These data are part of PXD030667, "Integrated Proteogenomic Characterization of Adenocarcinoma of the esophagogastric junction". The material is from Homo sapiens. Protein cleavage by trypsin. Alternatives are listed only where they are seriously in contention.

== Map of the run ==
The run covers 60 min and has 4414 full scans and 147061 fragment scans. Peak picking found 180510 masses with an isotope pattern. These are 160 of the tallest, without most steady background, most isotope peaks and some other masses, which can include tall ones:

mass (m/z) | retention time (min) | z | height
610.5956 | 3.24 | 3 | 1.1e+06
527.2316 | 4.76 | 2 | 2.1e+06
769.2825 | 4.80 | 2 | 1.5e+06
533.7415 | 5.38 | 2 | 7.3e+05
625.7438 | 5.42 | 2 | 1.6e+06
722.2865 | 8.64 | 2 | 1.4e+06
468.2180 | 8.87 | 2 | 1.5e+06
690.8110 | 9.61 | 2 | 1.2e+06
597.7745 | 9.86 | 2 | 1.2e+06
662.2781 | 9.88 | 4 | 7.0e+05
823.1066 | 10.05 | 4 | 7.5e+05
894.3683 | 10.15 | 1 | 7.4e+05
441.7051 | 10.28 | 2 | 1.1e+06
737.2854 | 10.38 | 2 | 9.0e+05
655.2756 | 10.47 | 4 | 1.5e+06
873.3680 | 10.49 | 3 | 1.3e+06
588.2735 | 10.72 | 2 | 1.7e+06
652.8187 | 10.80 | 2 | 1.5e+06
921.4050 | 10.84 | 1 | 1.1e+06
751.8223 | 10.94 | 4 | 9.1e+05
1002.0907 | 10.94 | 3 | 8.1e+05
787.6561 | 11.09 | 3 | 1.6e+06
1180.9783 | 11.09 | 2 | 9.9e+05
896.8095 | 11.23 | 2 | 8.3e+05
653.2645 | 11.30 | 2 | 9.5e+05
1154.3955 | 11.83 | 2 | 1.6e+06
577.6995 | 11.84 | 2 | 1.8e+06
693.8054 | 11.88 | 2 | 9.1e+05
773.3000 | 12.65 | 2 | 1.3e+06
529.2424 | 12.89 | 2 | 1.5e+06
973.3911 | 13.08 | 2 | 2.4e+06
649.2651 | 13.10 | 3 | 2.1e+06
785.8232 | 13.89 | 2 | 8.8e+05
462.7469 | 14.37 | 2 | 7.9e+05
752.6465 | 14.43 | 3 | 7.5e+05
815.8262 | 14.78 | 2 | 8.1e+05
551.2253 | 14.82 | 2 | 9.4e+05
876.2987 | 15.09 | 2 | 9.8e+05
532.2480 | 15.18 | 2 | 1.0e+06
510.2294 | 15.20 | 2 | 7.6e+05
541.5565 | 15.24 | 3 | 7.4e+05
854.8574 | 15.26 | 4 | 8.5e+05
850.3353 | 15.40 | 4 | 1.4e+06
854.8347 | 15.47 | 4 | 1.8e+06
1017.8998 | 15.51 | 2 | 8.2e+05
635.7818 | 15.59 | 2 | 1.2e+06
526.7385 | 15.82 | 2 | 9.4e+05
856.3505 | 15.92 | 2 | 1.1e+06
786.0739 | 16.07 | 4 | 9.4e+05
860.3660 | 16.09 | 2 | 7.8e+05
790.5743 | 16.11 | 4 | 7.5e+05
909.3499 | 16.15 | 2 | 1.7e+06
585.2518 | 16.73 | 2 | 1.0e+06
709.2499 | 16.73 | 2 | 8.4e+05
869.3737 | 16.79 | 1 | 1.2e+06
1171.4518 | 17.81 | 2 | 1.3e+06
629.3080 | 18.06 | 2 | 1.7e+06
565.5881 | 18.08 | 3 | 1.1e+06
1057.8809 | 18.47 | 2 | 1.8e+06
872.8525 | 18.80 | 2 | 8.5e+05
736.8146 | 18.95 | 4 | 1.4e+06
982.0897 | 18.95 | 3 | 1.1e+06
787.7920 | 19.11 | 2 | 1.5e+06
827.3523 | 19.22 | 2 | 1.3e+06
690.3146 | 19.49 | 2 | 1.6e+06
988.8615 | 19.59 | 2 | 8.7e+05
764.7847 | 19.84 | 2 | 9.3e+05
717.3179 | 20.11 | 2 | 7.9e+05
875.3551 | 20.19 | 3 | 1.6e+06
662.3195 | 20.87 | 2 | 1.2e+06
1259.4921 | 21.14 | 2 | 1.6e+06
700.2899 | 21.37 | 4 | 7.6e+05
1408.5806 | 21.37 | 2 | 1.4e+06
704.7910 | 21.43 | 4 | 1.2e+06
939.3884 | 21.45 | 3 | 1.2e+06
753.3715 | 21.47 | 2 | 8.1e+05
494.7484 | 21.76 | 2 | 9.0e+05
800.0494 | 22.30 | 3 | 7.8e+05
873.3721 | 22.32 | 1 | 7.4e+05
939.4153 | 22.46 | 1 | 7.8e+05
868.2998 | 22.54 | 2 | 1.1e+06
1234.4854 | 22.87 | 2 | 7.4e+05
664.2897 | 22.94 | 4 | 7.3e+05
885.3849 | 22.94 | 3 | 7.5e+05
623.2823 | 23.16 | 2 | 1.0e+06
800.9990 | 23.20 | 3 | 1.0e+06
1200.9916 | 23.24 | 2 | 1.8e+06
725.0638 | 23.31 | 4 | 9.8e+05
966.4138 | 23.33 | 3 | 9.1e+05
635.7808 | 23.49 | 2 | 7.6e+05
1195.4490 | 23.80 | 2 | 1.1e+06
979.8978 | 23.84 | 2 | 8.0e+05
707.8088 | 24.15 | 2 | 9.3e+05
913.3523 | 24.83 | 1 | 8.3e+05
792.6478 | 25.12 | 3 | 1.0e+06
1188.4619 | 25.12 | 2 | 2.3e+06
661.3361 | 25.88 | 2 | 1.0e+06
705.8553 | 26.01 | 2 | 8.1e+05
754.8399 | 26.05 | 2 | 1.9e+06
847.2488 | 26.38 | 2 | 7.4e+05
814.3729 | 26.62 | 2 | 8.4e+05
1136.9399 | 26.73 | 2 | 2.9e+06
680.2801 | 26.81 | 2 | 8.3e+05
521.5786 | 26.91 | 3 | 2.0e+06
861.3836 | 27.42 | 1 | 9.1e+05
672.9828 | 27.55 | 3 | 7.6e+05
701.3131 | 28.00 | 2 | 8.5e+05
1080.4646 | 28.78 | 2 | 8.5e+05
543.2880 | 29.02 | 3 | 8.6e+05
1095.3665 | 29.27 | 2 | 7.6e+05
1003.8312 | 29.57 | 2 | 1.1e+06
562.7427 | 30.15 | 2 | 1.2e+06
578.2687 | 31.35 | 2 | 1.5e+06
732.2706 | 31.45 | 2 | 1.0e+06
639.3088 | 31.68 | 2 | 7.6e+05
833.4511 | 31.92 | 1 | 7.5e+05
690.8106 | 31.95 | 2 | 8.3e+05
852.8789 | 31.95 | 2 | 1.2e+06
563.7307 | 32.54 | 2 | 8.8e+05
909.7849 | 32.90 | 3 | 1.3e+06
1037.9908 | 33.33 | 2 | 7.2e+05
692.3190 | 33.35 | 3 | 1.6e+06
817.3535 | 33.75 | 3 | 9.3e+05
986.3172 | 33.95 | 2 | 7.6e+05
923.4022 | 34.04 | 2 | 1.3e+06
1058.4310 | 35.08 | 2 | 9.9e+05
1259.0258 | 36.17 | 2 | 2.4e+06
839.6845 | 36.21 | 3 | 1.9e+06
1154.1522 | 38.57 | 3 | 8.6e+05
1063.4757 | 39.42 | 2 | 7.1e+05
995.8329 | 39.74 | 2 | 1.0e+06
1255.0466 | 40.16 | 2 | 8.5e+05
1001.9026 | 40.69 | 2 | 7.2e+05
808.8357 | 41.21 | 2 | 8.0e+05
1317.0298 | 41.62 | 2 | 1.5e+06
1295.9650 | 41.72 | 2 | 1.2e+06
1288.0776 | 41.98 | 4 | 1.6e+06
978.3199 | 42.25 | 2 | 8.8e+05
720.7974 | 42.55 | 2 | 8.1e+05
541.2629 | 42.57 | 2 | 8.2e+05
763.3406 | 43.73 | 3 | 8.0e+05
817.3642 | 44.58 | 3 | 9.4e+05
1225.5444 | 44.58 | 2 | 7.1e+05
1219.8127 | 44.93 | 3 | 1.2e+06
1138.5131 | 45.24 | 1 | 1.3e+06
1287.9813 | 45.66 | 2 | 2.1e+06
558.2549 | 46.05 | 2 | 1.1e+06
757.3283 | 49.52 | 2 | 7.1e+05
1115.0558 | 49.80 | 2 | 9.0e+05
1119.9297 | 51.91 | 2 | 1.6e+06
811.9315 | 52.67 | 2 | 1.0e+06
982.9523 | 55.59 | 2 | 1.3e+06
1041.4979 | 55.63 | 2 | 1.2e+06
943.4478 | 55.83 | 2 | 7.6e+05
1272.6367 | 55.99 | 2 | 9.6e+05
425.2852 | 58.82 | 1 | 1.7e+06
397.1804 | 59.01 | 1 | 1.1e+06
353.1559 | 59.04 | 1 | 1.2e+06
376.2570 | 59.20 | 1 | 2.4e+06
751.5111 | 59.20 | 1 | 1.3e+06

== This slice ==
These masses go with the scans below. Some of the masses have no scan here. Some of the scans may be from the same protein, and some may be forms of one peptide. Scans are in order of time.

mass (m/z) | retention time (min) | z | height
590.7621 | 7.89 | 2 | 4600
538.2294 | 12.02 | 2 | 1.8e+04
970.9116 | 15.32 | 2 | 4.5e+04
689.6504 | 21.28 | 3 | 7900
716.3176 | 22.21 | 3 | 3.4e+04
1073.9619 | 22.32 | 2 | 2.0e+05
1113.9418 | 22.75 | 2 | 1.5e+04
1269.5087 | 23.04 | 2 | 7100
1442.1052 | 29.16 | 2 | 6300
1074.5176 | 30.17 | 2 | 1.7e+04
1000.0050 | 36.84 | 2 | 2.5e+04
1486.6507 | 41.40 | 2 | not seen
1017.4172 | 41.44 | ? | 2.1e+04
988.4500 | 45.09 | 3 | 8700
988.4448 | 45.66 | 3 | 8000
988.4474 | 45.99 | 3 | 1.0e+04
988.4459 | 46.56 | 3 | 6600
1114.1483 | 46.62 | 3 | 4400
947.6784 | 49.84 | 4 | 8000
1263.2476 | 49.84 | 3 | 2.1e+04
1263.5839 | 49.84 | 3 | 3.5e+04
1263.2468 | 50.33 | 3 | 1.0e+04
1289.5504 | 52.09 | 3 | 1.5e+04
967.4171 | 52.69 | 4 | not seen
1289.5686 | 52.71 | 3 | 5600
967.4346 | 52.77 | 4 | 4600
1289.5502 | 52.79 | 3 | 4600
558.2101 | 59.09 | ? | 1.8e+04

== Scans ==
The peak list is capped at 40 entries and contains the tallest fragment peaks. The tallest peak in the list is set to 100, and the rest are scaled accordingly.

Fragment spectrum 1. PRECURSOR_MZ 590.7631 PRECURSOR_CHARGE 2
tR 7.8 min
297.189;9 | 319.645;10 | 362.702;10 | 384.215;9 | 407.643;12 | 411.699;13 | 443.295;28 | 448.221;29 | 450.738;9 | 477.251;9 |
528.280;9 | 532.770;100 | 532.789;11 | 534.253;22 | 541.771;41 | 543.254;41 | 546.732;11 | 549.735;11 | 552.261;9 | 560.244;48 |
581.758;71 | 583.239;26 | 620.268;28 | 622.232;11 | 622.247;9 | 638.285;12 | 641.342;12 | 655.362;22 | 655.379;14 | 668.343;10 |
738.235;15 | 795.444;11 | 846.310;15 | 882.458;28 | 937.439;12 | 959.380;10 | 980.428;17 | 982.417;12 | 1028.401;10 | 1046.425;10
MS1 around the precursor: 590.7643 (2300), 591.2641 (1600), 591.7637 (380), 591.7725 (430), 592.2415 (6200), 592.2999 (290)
Peak identities:
m/z 362.702: y7-H3PO4(2+)
m/z 411.699: y7(2+)
m/z 443.295: y4
m/z 477.251: y10-H3PO4(2+)
m/z 541.771: p-H3PO4(2+)
m/z 581.758: p-H2O(2+)
m/z 655.379: y6
m/z 738.235: b7
m/z 795.444: y8-H3PO4
m/z 882.458: y9-H3PO4
m/z 980.428: y9
First choice: EASAS(+79.97)PDPAKK - very high, 98%
From: Zinc finger and BTB domain-containing protein 40 (ZBTB40, Q9NUA8)

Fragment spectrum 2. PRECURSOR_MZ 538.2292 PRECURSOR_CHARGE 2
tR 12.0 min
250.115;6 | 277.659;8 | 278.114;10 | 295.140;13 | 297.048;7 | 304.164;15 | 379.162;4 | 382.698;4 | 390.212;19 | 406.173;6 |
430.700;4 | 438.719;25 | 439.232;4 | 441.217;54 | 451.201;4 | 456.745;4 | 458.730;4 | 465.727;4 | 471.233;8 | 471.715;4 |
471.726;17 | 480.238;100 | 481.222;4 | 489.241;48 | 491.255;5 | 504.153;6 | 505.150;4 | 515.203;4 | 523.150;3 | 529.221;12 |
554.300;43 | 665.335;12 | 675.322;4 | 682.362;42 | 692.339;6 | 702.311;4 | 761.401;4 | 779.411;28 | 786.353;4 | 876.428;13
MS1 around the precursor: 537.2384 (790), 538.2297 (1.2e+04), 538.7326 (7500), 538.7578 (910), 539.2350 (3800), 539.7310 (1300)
Peak identities:
m/z 277.659: y4(2+)
m/z 297.048: b2
m/z 304.164: y2
m/z 390.212: y6(2+)
m/z 441.217: y3
m/z 489.241: p-H3PO4(2+)
m/z 504.153: b4-H2O
m/z 529.221: p-H2O(2+)
m/z 554.300: y4
m/z 665.335: y5-NH3
m/z 682.362: y5
m/z 761.401: y6-H2O
m/z 779.411: y6
First choice: ES(+79.97)PQLHER - very high, 99%
From: Junctophilin-2 (JPH2, Q9BR39)

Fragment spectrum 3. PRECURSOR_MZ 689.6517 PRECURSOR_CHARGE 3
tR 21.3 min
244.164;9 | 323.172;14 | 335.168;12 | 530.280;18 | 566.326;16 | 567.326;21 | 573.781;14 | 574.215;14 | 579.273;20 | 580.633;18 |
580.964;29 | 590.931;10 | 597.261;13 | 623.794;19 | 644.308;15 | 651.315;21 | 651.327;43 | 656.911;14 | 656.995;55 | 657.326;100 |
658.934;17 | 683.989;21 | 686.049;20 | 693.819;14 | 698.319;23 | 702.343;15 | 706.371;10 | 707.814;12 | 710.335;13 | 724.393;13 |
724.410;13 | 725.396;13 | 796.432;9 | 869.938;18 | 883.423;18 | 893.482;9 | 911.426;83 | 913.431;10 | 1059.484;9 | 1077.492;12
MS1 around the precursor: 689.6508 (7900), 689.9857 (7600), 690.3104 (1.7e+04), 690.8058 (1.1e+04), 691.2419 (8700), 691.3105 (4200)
Peak identities:
m/z 244.164: y2
m/z 323.172: int PPQ
m/z 566.326: y5
m/z 656.995: p-H3PO4(3+)
m/z 657.326: p-H3PO4(3+) iso1
m/z 683.989: p-NH3(3+)
m/z 706.371: y7-H2O
m/z 710.335: b6
m/z 724.393: y7
m/z 869.938: y18-H3PO4(2+)
m/z 883.423: a9
m/z 911.426: b9
m/z 1059.484: y10
m/z 1077.492: b11-H3PO4
First choice: ETPRPEGGSPS(+79.97)PAGTPPQPK - moderate, 80%; or ETPRPEGGSPSPAGT(+79.97)PPQPK - very low, 5%
From: Junctophilin-2 (JPH2, Q9BR39)

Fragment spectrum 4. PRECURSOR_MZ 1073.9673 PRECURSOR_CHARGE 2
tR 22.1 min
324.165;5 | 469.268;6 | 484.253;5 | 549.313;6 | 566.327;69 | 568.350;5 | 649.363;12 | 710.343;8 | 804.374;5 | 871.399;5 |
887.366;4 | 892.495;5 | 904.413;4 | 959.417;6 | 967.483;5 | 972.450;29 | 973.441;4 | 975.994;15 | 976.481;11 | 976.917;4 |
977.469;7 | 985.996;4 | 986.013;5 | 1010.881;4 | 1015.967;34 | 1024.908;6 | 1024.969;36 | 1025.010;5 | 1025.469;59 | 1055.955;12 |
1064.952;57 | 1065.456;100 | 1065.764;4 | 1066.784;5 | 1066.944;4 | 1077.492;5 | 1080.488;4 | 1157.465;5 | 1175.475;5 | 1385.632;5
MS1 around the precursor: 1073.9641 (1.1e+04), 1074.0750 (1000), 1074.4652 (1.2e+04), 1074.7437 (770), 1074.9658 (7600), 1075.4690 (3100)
Peak identities:
m/z 469.268: y4
m/z 484.253: b4
m/z 549.313: y5-NH3
m/z 566.327: y5
m/z 649.363: y6-H3PO4
m/z 710.343: b6
m/z 804.374: y7
m/z 972.450: y9
m/z 1024.969: p-H3PO4(2+)
m/z 1025.469: p-H3PO4(2+) iso1
m/z 1064.952: p-H2O(2+)
m/z 1065.456: p-NH3(2+)
m/z 1077.492: b11-H3PO4
m/z 1157.465: b11-H2O
m/z 1175.475: b11
First choice: ETPRPEGGS(+79.97)PSPAGT(+79.97)PPQPK - low, 45%; or ETPRPEGGSPS(+79.97)PAGT(+79.97)PPQPK - low, 45%
From: Junctophilin-2 (JPH2, Q9BR39)

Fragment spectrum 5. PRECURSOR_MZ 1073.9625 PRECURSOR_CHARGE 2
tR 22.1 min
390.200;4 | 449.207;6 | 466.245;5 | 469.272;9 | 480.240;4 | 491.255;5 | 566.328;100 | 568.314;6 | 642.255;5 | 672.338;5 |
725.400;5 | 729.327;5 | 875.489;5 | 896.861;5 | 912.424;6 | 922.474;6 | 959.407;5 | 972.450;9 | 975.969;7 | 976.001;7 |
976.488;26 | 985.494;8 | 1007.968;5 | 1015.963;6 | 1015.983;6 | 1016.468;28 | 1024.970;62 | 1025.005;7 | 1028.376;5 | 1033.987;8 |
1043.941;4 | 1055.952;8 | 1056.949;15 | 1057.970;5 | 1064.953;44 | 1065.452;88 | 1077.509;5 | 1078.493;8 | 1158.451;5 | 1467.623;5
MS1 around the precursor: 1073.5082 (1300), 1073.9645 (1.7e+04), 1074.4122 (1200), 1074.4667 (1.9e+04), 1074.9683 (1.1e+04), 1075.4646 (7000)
Peak identities:
m/z 466.245: b4-H2O
m/z 469.272: y4
m/z 566.328: y5
m/z 729.327: y6-H2O
m/z 972.450: y9
m/z 1024.970: p-H3PO4(2+)
m/z 1064.953: p-H2O(2+)
m/z 1065.452: p-NH3(2+)
m/z 1077.509: b11-H3PO4
m/z 1158.451: b11-NH3
First choice: ETPRPEGGSPS(+79.97)PAGT(+79.97)PPQPK - very low, 30%; or ETPRPEGGS(+79.97)PSPAGT(+79.97)PPQPK - very low, 20%; or ET(+79.97)PRPEGGSPSPAGT(+79.97)PPQPK - very low, 10%
From: Junctophilin-2 (JPH2, Q9BR39), if the peptide is right

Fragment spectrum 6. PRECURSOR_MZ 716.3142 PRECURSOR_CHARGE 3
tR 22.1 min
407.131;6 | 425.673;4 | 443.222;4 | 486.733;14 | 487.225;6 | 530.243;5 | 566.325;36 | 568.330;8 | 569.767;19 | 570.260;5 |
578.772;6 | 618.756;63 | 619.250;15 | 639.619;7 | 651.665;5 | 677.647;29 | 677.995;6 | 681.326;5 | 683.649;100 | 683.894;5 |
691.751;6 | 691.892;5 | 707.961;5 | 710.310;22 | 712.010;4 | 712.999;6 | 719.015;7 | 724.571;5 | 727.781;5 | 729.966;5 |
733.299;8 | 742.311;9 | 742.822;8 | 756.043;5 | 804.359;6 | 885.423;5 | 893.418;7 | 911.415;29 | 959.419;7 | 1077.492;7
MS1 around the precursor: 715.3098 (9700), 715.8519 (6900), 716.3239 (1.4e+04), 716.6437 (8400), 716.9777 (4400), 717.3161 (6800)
Peak identities:
m/z 407.131: int PAGT(+79.97)
m/z 486.733: y9(2+)
m/z 566.325: y5
m/z 569.767: y11-H3PO4(2+)
m/z 618.756: y11(2+)
m/z 683.649: p-H3PO4(3+)
m/z 710.310: p-H2O(3+)
m/z 742.311: b15-H3PO4(2+)
m/z 804.359: y7
m/z 911.415: b9
m/z 1077.492: b11-H3PO4
First choice: ETPRPEGGSPS(+79.97)PAGT(+79.97)PPQPK - low, 60%
From: Junctophilin-2 (JPH2, Q9BR39), if the peptide is right

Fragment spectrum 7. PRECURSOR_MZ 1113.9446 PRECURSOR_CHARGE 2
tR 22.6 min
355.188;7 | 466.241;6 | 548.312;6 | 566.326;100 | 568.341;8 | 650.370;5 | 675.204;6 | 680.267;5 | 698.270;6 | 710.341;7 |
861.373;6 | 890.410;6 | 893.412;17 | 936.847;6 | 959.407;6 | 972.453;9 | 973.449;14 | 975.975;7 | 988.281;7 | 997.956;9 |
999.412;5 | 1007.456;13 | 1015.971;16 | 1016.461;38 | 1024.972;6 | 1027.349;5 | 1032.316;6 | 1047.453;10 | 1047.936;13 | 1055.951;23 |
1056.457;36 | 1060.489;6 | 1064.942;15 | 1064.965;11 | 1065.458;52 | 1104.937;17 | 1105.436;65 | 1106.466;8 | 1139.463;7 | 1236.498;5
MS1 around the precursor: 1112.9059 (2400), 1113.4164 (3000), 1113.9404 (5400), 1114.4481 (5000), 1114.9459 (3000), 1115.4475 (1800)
Peak identities:
m/z 466.241: b4-H2O
m/z 566.326: y5
m/z 710.341: b6
m/z 893.412: b9-H3PO4
m/z 972.453: y9
m/z 1064.965: p-H3PO4(2+)
m/z 1104.937: p-H2O(2+)
m/z 1105.436: p-NH3(2+)
m/z 1139.463: y10
m/z 1236.498: y11
First choice: ETPRPEGGS(+79.97)PS(+79.97)PAGT(+79.97)PPQPK - moderate, 80%
From: Junctophilin-2 (JPH2, Q9BR39), if the peptide is right

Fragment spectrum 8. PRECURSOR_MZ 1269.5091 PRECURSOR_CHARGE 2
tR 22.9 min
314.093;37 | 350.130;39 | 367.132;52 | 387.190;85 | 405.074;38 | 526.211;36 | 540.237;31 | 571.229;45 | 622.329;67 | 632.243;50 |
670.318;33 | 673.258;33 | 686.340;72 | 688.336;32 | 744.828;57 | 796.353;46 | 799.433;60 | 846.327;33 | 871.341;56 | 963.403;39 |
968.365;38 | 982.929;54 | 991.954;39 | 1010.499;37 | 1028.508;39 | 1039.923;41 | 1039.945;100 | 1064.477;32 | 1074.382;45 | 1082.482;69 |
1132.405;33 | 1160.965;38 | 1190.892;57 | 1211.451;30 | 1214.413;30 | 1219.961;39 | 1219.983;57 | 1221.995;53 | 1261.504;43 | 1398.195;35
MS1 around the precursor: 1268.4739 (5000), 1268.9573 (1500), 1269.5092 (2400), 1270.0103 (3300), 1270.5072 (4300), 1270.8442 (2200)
Peak identities:
m/z 314.093: b3-H2O
m/z 387.190: y3-NH3
m/z 686.340: y6
m/z 799.433: y7
m/z 871.341: b8
m/z 968.365: b9-NH3
m/z 1039.945: y19(2+)
m/z 1211.451: b11-NH3
First choice: EDSQPGEQNDQGET(+79.97)GSLPGQQEK - low, 40%; or EDSQPGEQNDQGETGS(+79.97)LPGQQEK - very low, 20%
From: Zinc finger and BTB domain-containing protein 40 (ZBTB40, Q9NUA8), if the peptide is right

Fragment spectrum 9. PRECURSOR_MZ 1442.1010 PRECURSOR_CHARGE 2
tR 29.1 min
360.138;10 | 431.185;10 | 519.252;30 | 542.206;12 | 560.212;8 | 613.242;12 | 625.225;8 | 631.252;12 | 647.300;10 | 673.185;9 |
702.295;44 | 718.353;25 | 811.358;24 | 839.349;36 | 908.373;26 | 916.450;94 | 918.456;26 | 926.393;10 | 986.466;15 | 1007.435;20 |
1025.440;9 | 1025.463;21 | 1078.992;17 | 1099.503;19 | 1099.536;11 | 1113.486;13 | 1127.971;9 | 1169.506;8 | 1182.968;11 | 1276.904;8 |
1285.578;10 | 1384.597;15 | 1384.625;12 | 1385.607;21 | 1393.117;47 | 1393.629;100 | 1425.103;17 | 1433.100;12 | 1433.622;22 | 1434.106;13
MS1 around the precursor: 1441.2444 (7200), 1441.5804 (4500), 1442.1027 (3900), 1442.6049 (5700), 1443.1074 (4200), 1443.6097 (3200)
Peak identities:
m/z 360.138: int ETE
m/z 431.185: b4
m/z 519.252: y4
m/z 542.206: b5-H2O
m/z 560.212: b5
m/z 613.242: b6-H2O
m/z 631.252: b6
m/z 647.300: y5
m/z 702.295: b7
m/z 718.353: y6
m/z 811.358: a8
m/z 839.349: b8
m/z 908.373: b9-H2O
m/z 916.450: y8
m/z 926.393: b9
m/z 1007.435: b10-H2O
m/z 1025.463: b10
m/z 1099.503: y10-H3PO4
m/z 1182.968: b22(2+)
m/z 1393.117: p-H3PO4(2+)
m/z 1393.629: p-H3PO4(2+) iso1
m/z 1433.100: p-H2O(2+)
m/z 1433.622: p-NH3(2+)
First choice: AETEEAAHSVSQEMSVNS(+79.97)PTAQESQR - moderate, 80%
From: Zinc finger and BTB domain-containing protein 40 (ZBTB40, Q9NUA8), if the peptide is right

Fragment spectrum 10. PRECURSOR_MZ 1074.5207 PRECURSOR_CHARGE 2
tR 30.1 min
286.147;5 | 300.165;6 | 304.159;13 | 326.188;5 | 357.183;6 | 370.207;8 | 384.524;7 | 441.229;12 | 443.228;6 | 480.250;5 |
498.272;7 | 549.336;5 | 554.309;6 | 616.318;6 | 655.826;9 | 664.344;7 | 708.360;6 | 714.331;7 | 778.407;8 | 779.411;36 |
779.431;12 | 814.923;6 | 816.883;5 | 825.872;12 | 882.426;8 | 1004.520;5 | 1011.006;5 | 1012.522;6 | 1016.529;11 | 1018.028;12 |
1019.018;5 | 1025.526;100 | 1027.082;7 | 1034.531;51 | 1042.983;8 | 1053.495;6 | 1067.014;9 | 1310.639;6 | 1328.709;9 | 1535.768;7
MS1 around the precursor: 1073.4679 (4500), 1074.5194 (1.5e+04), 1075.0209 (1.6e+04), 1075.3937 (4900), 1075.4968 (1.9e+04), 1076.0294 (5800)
Compared with scan 2, this peptide measures about 1072.58 Da heavier. Recurring here: that scan's y2, y4 and y6.
Peak identities:
m/z 286.147: y2-H2O
m/z 304.159: y2
m/z 441.229: y3
m/z 480.250: b7-H2O
m/z 498.272: b7
m/z 554.309: y4
m/z 664.344: y5-H2O
m/z 779.411: y6
m/z 816.883: y13-H2O(2+)
m/z 882.426: y14(2+)
m/z 1025.526: p-H3PO4(2+)
First choice: GAGAAGLPQPPRES(+79.97)PQLHER - high, 90%
From: Junctophilin-2 (JPH2, Q9BR39)

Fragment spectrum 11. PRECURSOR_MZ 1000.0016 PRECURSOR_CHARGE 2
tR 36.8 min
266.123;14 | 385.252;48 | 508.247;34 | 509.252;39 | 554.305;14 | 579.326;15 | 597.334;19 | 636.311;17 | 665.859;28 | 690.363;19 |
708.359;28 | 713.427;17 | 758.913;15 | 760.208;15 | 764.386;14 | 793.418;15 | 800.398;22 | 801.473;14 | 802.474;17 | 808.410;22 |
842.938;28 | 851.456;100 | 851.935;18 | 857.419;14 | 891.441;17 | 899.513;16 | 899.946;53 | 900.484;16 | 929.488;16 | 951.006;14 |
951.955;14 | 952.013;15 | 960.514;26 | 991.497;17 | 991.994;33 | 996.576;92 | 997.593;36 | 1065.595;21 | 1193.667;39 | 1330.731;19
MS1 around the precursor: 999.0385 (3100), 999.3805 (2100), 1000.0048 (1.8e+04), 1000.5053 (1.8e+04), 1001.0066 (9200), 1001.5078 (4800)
Peak identities:
m/z 665.859: y12-H3PO4(2+)
m/z 891.441: y15-NH3(2+)
m/z 899.946: y15(2+)
m/z 951.006: p-H3PO4(2+)
m/z 991.497: p-NH3(2+)
m/z 991.994: p-NH3(2+) iso1
m/z 1330.731: y12-H3PO4
First choice: AEKLEMALNYLGIQPT(+79.97)K - low, 55%; or KS(+79.97)RPLTGLMDLAKEMTK - very low, 15%
From: Syntaxin-binding protein 4 (STXBP4, Q6ZWJ1), if the peptide is right

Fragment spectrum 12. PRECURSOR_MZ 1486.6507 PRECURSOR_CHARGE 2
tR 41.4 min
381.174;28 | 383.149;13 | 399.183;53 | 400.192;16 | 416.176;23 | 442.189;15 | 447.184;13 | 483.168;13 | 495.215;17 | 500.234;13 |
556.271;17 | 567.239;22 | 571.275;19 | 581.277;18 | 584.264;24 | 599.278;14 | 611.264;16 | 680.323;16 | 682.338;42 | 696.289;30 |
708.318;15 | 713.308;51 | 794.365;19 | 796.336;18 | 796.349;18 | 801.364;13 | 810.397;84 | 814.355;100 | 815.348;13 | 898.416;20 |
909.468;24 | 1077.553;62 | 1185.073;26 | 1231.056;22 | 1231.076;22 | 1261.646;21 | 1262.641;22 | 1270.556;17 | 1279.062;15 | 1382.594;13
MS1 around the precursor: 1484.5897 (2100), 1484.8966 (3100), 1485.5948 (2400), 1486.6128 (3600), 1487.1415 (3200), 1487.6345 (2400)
Peak identities:
m/z 399.183: int AETP
m/z 416.176: b4
m/z 495.215: b5-H2O
m/z 500.234: int PTTAE
m/z 556.271: a6
m/z 567.239: b6-NH3
m/z 584.264: b6
m/z 682.338: y6
m/z 713.308: b7
m/z 796.349: b8-H2O
m/z 810.397: y7
m/z 814.355: b8
m/z 909.468: y8
m/z 1077.553: y10
m/z 1261.646: y12
m/z 1262.641: y12 iso1
m/z 1270.556: y24-NH3(2+)
m/z 1279.062: y24(2+)
First choice: NAETPAETPTTAEAC(+57.02)S(+79.97)PSPAVQTFSEAK - moderate, 75%; or NAETPAETPTTAEAC(+57.02)SPS(+79.97)PAVQTFSEAK - very low, 10%
From: Zinc finger and BTB domain-containing protein 40 (ZBTB40, Q9NUA8)

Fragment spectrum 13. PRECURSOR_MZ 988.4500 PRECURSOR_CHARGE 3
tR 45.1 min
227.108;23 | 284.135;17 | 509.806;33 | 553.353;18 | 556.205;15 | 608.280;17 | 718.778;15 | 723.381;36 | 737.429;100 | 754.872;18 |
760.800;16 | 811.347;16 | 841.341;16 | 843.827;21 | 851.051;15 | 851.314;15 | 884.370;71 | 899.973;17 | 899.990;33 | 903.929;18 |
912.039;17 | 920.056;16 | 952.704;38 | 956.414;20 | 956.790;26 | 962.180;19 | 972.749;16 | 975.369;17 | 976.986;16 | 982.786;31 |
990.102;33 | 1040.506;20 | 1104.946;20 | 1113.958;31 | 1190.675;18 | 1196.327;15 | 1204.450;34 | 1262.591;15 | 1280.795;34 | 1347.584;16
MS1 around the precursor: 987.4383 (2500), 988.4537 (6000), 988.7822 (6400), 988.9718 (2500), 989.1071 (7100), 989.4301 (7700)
Peak identities: nothing assigned
First choice: none found

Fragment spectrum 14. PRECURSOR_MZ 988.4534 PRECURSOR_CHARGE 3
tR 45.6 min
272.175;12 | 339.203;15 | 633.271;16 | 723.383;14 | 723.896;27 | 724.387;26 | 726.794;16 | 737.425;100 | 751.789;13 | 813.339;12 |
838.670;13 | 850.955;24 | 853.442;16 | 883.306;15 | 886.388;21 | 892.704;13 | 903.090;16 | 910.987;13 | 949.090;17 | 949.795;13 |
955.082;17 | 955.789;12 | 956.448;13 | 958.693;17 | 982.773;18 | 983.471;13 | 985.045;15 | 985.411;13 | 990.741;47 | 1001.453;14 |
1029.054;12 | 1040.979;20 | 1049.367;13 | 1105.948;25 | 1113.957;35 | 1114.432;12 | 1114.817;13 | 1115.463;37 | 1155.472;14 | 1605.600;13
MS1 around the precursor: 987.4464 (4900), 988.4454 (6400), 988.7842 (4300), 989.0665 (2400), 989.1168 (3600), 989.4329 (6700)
Peak identities: nothing assigned
First choice: none found

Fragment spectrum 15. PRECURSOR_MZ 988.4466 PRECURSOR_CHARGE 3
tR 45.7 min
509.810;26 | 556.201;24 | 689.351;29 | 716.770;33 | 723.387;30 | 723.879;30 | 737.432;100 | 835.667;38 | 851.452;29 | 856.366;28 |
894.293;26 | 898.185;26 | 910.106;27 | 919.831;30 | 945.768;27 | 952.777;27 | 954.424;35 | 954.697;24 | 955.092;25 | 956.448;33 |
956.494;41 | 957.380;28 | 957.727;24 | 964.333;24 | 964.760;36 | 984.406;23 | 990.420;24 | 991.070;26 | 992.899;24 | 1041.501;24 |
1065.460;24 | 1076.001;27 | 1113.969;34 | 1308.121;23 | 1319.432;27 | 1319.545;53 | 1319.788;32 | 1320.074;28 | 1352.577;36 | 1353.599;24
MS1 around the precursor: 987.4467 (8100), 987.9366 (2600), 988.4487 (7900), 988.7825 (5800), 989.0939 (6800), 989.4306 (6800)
Peak identities: nothing assigned
First choice: no peptide assigned

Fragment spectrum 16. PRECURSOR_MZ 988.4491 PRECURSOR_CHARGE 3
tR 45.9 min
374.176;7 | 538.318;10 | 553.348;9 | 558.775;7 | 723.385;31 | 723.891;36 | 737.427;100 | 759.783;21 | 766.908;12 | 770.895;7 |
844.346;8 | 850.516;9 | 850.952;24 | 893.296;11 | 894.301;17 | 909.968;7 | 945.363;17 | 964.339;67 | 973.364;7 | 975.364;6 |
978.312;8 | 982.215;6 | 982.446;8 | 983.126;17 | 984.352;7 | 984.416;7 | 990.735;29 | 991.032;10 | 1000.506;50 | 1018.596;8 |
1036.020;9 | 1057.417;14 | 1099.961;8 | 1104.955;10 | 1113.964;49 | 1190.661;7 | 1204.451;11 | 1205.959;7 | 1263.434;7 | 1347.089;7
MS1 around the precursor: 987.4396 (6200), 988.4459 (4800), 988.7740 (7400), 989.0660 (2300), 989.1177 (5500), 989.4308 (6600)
Peak identities:
m/z 538.318: y11(2+)
m/z 553.348: y5
m/z 723.385: y15(2+)
m/z 723.891: y15(2+) iso1
m/z 737.427: y7
m/z 759.783: b15(2+)
m/z 766.908: y16(2+)
m/z 850.516: y8
m/z 850.952: y18(2+)
m/z 893.296: b8
m/z 964.339: b9
m/z 973.364: b20(2+)
m/z 982.446: p-H2O(3+)
m/z 1000.506: y21(2+)
m/z 1018.596: y10
m/z 1036.020: y22(2+)
m/z 1057.417: b22(2+)
m/z 1104.955: b23-H2O(2+)
m/z 1113.964: b23(2+)
m/z 1190.661: y12
m/z 1263.434: b12
First choice: S(+79.97)EHSN(+0.98)GTVAPDSPASPASDGPALPSPAIPR - high, 90%
From: Junctophilin-2 (JPH2, Q9BR39)

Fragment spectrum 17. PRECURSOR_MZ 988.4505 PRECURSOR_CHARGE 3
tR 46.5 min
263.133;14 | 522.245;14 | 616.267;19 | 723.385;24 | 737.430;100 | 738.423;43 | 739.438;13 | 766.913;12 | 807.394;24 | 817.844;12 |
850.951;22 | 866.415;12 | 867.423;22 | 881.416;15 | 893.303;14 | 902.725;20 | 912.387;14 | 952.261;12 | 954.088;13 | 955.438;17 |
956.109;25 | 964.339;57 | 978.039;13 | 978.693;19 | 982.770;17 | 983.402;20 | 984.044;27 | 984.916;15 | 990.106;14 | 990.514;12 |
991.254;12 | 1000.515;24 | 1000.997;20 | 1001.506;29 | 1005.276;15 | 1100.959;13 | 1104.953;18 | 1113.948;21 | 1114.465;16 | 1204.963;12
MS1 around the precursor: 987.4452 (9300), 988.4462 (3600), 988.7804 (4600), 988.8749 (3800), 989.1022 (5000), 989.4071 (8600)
The same precursor as scan 16. The peaks in common include that scan's b8, b9, b23(2+), y7, y15(2+), y16(2+), y18(2+) and y21(2+).
Peak identities:
m/z 723.385: y15(2+)
m/z 737.430: y7
m/z 766.913: y16(2+)
m/z 850.951: y18(2+)
m/z 893.303: b8
m/z 964.339: b9
m/z 982.770: p-NH3(3+)
m/z 1000.515: y21(2+)
m/z 1104.953: b23-H2O(2+)
m/z 1113.948: b23(2+)
First choice: S(+79.97)EHSN(+0.98)GTVAPDSPASPASDGPALPSPAIPR - low, 60%
From: Junctophilin-2 (JPH2, Q9BR39), if the peptide is right

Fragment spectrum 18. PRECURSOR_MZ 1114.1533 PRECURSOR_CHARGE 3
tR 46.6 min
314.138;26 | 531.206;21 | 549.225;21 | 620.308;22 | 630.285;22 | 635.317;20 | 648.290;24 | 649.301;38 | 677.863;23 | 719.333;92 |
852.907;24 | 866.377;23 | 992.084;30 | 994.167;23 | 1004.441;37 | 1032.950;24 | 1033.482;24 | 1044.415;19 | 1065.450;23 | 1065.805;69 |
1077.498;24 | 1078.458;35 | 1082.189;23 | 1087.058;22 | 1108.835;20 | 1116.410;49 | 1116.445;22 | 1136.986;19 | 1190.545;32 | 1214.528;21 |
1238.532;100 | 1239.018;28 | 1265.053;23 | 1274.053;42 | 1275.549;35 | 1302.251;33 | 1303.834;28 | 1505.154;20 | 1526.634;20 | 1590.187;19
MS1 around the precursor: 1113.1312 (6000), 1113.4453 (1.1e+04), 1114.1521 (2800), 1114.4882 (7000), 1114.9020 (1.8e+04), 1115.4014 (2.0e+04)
Peak identities: nothing assigned
First choice: unidentified

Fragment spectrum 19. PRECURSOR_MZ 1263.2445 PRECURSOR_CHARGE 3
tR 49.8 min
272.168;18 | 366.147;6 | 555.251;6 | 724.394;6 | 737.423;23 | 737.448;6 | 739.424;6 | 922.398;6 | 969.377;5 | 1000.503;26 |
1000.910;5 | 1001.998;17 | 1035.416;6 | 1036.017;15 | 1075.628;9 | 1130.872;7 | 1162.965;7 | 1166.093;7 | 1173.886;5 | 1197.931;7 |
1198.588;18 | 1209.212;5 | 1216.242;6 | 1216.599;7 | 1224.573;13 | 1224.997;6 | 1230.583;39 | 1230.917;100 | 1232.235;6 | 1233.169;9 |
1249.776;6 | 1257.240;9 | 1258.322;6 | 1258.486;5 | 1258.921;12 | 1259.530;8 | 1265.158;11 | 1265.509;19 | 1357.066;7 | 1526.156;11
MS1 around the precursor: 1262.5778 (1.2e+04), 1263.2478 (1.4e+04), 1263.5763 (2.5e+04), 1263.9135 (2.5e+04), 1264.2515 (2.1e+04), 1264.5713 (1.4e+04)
Peak identities: nothing assigned
First choice: unknown

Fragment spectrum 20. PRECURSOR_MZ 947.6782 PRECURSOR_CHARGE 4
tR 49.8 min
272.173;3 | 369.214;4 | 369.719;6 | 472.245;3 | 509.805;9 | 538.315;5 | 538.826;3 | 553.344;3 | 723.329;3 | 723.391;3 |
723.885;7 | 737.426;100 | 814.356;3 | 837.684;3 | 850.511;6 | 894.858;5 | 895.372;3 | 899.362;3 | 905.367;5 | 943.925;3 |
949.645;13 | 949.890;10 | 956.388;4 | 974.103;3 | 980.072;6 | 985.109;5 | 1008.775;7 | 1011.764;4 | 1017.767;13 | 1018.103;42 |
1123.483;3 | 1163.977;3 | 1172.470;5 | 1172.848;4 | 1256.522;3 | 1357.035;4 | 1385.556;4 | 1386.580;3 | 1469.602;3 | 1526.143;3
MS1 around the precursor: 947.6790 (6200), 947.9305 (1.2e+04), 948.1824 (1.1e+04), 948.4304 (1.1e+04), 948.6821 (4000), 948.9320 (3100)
Compared with scan 16, the neutral mass is about 824.36 Da heavier. The peaks in common include that scan's y5, y7, y8, y11(2+) and y15(2+). Shifted by that mass, divided by the ion's charge: that scan's b20(2+) to 1385.556 (b27(2+) here), b22(2+) to 1469.602 (b29(2+) here), b23(2+) to 1526.143 (b30(2+) here).
Peak identities:
m/z 272.173: y2
m/z 369.214: y7(2+)
m/z 509.805: y10(2+)
m/z 538.315: y11(2+)
m/z 553.344: y5
m/z 723.391: y15(2+)
m/z 737.426: y7
m/z 837.684: b24(3+)
m/z 850.511: y8
m/z 894.858: b16(2+)
m/z 956.388: b28(3+)
m/z 980.072: b29(3+)
m/z 1017.767: b30(3+)
m/z 1018.103: b30(3+) iso1
m/z 1172.848: b35(3+)
m/z 1357.035: b26(2+)
m/z 1385.556: b27(2+)
m/z 1469.602: b29(2+)
m/z 1526.143: b30(2+)
First choice: T(+79.97)S(+79.97)LSSLRSEHSN(+0.98)GTVAPDSPASPASDGPALPSPAIPR - low, 50%
From: Junctophilin-2 (JPH2, Q9BR39), if the peptide is right

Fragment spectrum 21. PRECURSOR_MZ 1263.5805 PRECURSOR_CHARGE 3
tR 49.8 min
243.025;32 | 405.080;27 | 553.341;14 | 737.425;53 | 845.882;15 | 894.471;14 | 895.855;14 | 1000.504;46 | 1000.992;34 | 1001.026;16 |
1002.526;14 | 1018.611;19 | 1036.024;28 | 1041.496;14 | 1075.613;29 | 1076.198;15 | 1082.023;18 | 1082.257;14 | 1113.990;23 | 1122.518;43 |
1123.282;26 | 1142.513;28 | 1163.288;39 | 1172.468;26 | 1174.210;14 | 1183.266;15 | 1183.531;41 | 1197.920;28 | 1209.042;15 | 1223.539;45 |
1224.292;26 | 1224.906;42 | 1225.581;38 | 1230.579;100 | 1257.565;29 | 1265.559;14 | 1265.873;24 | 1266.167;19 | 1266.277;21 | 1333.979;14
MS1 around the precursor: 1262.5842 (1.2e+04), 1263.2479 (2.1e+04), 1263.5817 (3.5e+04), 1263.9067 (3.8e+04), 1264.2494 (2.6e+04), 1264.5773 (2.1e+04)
Peak identities: nothing assigned
First choice: not identified

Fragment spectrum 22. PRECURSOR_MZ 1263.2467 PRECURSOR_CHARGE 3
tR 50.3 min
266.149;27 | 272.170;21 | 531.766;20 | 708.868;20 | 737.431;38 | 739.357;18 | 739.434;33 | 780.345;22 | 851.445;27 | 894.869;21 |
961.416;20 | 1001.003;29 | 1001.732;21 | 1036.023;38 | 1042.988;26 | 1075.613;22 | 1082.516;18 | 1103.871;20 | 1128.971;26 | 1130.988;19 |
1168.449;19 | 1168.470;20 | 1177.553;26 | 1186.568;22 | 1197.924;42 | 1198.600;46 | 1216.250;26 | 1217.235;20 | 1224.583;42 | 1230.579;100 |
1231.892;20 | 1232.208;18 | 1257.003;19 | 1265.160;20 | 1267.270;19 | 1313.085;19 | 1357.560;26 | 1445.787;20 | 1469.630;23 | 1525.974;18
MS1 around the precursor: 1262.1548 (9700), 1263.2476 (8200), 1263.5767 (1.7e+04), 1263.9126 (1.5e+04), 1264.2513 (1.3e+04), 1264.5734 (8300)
Peak identities: nothing assigned
First choice: unassigned

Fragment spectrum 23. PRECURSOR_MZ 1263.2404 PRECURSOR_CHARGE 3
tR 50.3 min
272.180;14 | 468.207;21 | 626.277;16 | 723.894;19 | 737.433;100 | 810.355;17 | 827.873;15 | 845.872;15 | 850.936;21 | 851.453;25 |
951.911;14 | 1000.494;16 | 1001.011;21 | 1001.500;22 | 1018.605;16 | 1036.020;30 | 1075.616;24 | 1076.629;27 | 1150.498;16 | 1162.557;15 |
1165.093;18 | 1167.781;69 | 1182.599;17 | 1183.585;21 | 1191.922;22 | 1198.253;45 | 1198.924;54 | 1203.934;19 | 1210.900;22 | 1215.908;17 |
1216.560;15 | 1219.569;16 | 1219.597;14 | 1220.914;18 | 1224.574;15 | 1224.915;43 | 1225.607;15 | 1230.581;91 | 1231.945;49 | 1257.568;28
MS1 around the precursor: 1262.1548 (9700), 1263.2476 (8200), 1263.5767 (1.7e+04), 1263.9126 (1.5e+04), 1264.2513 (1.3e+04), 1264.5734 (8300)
Against scan 16, the neutral mass is about 824.37 Da heavier. Shared peaks include scan 16's y7, y10, y18(2+), y21(2+) and y22(2+).
Peak identities:
m/z 468.207: int PDSPA
m/z 737.433: y7
m/z 810.355: b15-H3PO4(2+)
m/z 845.872: b16-H3PO4(2+)
m/z 850.936: y18(2+)
m/z 951.911: b18-H3PO4(2+)
m/z 1000.494: y21(2+)
m/z 1018.605: y10
m/z 1036.020: y22(2+)
m/z 1075.616: y11
m/z 1230.581: p-H3PO4(3+)
m/z 1257.568: p-NH3(3+)
First choice: T(+79.97)SLSSLRSEHSN(+0.98)GT(+79.97)VAPDSPASPASDGPALPSPAIPR - low, 55%
From: Junctophilin-2 (JPH2, Q9BR39), if the peptide is right

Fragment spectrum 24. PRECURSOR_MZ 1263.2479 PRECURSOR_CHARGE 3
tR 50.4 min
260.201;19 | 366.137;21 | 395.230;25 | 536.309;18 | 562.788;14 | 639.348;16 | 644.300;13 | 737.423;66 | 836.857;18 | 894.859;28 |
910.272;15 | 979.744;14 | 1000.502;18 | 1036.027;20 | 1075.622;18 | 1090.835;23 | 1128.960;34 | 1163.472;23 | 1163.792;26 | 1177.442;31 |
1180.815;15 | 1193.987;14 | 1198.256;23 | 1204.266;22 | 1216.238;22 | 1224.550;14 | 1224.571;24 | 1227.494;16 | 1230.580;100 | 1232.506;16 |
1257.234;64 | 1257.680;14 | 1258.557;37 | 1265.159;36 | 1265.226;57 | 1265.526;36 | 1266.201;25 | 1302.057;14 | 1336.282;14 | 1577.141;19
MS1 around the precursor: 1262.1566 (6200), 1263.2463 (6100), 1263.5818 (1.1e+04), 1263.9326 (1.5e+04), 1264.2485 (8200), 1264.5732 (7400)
Peak identities: nothing assigned
First choice: none found

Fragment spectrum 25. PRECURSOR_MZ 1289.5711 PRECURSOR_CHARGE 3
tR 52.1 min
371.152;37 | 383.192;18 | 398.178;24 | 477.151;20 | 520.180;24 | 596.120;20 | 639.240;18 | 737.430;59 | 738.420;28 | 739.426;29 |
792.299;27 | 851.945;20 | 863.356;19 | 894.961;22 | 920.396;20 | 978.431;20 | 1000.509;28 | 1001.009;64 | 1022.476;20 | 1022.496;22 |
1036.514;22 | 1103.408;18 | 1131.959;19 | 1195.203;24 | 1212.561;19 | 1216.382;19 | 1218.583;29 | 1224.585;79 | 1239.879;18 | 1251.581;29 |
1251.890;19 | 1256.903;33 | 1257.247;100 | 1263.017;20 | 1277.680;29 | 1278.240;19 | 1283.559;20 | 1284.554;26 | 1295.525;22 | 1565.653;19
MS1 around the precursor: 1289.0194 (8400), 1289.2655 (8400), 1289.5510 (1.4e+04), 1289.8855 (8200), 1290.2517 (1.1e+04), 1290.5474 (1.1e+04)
Peak identities: nothing assigned
First choice: not identified

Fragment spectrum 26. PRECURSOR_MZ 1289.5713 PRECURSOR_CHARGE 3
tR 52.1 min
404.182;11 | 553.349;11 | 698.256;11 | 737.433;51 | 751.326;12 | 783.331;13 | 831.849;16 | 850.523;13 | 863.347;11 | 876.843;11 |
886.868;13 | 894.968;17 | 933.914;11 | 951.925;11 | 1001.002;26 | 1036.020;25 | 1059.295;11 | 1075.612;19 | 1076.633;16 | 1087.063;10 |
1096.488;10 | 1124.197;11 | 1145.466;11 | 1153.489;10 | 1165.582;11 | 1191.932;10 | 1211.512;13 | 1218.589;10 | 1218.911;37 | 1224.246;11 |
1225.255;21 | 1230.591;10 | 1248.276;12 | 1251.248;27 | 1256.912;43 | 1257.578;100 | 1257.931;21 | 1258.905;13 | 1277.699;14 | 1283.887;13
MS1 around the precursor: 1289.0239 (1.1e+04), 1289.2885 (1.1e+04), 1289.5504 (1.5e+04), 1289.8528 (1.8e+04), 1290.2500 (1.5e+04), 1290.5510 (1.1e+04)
Peak identities: nothing assigned
First choice: not identified

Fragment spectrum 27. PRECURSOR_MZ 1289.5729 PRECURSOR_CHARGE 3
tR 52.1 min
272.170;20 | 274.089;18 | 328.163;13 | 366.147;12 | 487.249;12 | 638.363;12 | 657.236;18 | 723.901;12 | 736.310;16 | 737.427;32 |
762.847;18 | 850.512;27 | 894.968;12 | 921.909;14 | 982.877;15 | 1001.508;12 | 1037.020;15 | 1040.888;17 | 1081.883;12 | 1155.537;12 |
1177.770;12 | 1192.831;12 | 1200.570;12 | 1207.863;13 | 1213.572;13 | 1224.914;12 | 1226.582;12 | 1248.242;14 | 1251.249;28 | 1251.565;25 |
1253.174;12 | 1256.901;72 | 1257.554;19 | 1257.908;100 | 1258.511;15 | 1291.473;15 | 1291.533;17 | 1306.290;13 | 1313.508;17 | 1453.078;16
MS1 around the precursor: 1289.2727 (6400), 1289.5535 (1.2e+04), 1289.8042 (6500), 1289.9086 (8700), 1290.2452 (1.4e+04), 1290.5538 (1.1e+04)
Peak identities: nothing assigned
First choice: none found

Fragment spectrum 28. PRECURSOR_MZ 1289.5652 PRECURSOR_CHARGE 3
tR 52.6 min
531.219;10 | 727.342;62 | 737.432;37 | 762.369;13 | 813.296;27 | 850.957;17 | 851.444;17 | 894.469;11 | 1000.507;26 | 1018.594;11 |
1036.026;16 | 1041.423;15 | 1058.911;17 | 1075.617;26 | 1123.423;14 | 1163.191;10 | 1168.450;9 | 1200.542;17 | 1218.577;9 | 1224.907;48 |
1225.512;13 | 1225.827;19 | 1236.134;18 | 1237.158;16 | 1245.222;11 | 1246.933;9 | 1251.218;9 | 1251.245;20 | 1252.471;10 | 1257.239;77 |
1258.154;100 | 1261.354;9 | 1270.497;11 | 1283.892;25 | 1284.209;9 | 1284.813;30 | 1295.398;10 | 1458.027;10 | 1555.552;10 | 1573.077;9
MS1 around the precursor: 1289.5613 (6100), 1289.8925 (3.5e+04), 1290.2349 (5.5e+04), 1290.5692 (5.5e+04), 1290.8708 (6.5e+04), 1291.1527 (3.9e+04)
Peak identities: nothing assigned
First choice: none found

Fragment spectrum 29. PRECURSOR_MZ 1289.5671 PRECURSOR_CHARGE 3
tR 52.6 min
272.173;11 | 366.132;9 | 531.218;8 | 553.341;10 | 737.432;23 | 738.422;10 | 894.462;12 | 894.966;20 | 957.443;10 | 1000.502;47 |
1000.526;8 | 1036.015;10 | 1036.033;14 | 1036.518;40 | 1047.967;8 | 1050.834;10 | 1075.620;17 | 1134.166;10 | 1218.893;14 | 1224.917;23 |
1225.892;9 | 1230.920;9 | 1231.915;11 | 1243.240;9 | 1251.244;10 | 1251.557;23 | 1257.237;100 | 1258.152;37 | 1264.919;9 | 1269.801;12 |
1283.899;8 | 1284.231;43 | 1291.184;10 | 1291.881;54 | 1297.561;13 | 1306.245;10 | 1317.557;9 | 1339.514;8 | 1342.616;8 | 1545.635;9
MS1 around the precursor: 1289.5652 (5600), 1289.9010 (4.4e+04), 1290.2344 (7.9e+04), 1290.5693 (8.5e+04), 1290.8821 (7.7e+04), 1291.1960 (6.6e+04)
Peak identities: nothing assigned
First choice: unassigned

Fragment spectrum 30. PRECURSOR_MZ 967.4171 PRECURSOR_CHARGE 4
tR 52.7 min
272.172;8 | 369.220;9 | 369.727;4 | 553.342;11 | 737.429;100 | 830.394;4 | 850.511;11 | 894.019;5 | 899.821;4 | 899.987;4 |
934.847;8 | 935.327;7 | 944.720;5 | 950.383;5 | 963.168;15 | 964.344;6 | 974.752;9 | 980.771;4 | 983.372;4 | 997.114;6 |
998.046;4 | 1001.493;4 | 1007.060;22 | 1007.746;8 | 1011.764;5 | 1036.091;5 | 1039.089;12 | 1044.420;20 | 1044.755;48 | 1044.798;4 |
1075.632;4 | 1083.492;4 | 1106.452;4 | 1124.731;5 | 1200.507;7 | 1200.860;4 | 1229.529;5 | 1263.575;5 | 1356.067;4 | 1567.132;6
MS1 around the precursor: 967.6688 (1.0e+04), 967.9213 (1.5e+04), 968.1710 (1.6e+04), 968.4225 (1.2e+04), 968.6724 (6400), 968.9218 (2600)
Peak identities:
m/z 272.172: y2
m/z 369.220: y7(2+)
m/z 553.342: y5
m/z 737.429: y7
m/z 850.511: y8
m/z 950.383: b27(3+)
m/z 963.168: p-NH3(4+)
m/z 1075.632: y11
First choice: TS(+79.97)LS(+79.97)SLRSEHSNGTVAPDSPAS(+79.97)PASDGPALPSPAIPR - very low, 5%; or TS(+79.97)LS(+79.97)SLRSEHSNGTVAPDS(+79.97)PASPASDGPALPSPAIPR - very low, 5%; or T(+79.97)S(+79.97)LSSLRSEHSNGTVAPDSPAS(+79.97)PASDGPALPSPAIPR - very low, 5%; or T(+79.97)SLS(+79.97)SLRSEHSNGTVAPDSPAS(+79.97)PASDGPALPSPAIPR - very low, 5%
From: Junctophilin-2 (JPH2, Q9BR39), if the peptide is right

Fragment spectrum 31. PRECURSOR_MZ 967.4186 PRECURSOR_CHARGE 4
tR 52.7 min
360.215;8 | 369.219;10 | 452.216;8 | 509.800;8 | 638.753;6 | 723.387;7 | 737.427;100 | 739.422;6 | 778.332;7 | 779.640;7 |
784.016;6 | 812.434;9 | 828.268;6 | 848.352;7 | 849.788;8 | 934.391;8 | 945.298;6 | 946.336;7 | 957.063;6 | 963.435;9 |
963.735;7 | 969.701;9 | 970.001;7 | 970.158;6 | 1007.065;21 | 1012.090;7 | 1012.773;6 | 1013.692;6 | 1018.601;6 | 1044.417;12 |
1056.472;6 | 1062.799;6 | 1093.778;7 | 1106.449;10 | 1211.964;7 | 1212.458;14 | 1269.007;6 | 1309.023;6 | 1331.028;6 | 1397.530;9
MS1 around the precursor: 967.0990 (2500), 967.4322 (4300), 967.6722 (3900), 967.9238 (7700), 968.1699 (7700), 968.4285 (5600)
Peak identities: nothing assigned
First choice: no reliable match

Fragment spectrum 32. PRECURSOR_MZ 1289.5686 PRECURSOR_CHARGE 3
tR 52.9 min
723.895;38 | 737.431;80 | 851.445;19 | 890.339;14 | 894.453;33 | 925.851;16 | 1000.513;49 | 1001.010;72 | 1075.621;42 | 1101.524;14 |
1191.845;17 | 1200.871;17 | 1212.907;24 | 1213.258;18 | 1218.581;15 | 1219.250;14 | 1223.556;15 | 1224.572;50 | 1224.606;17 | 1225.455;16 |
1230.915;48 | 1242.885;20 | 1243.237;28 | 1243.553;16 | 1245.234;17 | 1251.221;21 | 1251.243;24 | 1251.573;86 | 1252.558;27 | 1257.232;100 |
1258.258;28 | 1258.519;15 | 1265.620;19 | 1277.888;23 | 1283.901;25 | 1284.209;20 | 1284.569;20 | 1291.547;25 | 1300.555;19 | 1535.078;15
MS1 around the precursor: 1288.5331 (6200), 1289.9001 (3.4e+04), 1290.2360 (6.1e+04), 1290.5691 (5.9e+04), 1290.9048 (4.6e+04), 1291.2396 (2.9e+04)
Peak identities: nothing assigned
First choice: no reliable match

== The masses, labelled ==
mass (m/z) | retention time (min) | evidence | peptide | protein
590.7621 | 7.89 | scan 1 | EASAS(+79.97)PDPAKK | ZBTB40
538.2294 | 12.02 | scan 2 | ES(+79.97)PQLHER | JPH2
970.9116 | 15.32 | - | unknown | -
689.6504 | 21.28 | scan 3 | ETPRPEGGSPS(+79.97)PAGTPPQPK (site uncertain) | JPH2
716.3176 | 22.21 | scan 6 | ETPRPEGGSPS(+79.97)PAGT(+79.97)PPQPK (uncertain) | JPH2, if the peptide is right
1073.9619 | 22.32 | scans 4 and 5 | ETPRPEGGS(+79.97)PSPAGT(+79.97)PPQPK (site uncertain) | JPH2
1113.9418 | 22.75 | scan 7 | ETPRPEGGS(+79.97)PS(+79.97)PAGT(+79.97)PPQPK (uncertain) | JPH2, if the peptide is right
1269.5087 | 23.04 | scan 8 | EDSQPGEQNDQGET(+79.97)GSLPGQQEK (only a guess) | ZBTB40, if the peptide is right
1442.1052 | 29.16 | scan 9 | AETEEAAHSVSQEMSVNS(+79.97)PTAQESQR (uncertain) | ZBTB40, if the peptide is right
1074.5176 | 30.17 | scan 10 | GAGAAGLPQPPRES(+79.97)PQLHER | JPH2
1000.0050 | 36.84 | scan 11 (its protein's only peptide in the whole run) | AEKLEMALNYLGIQPT(+79.97)K (uncertain) | STXBP4, if the peptide is right (rests on one peptide)
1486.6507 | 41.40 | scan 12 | NAETPAETPTTAEAC(+57.02)S(+79.97)PSPAVQTFSEAK (site uncertain) | ZBTB40
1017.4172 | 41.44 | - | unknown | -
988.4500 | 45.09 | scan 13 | unknown | -
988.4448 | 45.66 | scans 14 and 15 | unknown | -
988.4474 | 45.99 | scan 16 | S(+79.97)EHSN(+0.98)GTVAPDSPASPASDGPALPSPAIPR | JPH2
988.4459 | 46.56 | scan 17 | S(+79.97)EHSN(+0.98)GTVAPDSPASPASDGPALPSPAIPR (uncertain) | JPH2, if the peptide is right
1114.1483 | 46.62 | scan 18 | unknown | -
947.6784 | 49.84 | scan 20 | T(+79.97)S(+79.97)LSSLRSEHSN(+0.98)GTVAPDSPASPASDGPALPSPAIPR (uncertain) | JPH2, if the peptide is right
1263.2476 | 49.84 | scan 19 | unknown | -
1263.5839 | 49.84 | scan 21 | unknown | -
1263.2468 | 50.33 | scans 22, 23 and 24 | T(+79.97)SLSSLRSEHSN(+0.98)GT(+79.97)VAPDSPASPASDGPALPSPAIPR (uncertain) | JPH2, if the peptide is right
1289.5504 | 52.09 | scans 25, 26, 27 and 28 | unknown | -
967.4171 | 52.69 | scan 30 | TS(+79.97)LS(+79.97)SLRSEHSNGTVAPDSPAS(+79.97)PASDGPALPSPAIPR (only a guess) | JPH2, if the peptide is right
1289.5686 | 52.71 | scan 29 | unknown | -
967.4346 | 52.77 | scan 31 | unknown | -
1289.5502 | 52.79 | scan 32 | unknown | -
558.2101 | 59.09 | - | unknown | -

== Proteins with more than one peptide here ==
- Scans 1 and 12: 2 peptides of Zinc finger and BTB domain-containing protein 40 (ZBTB40, Q9NUA8). These scans cover residues 199-226 and 724-734 of its 1239 residues. Scans 8 and 9 may belong here too.
- Scans 2, 3, 4, 10 and 16: 4 peptides of Junctophilin-2 (JPH2, Q9BR39). These scans cover residues 168-197 and 456-495 of its 696 residues. Scans 5, 6, 7, 17, 20, 23 and 30 may belong here too.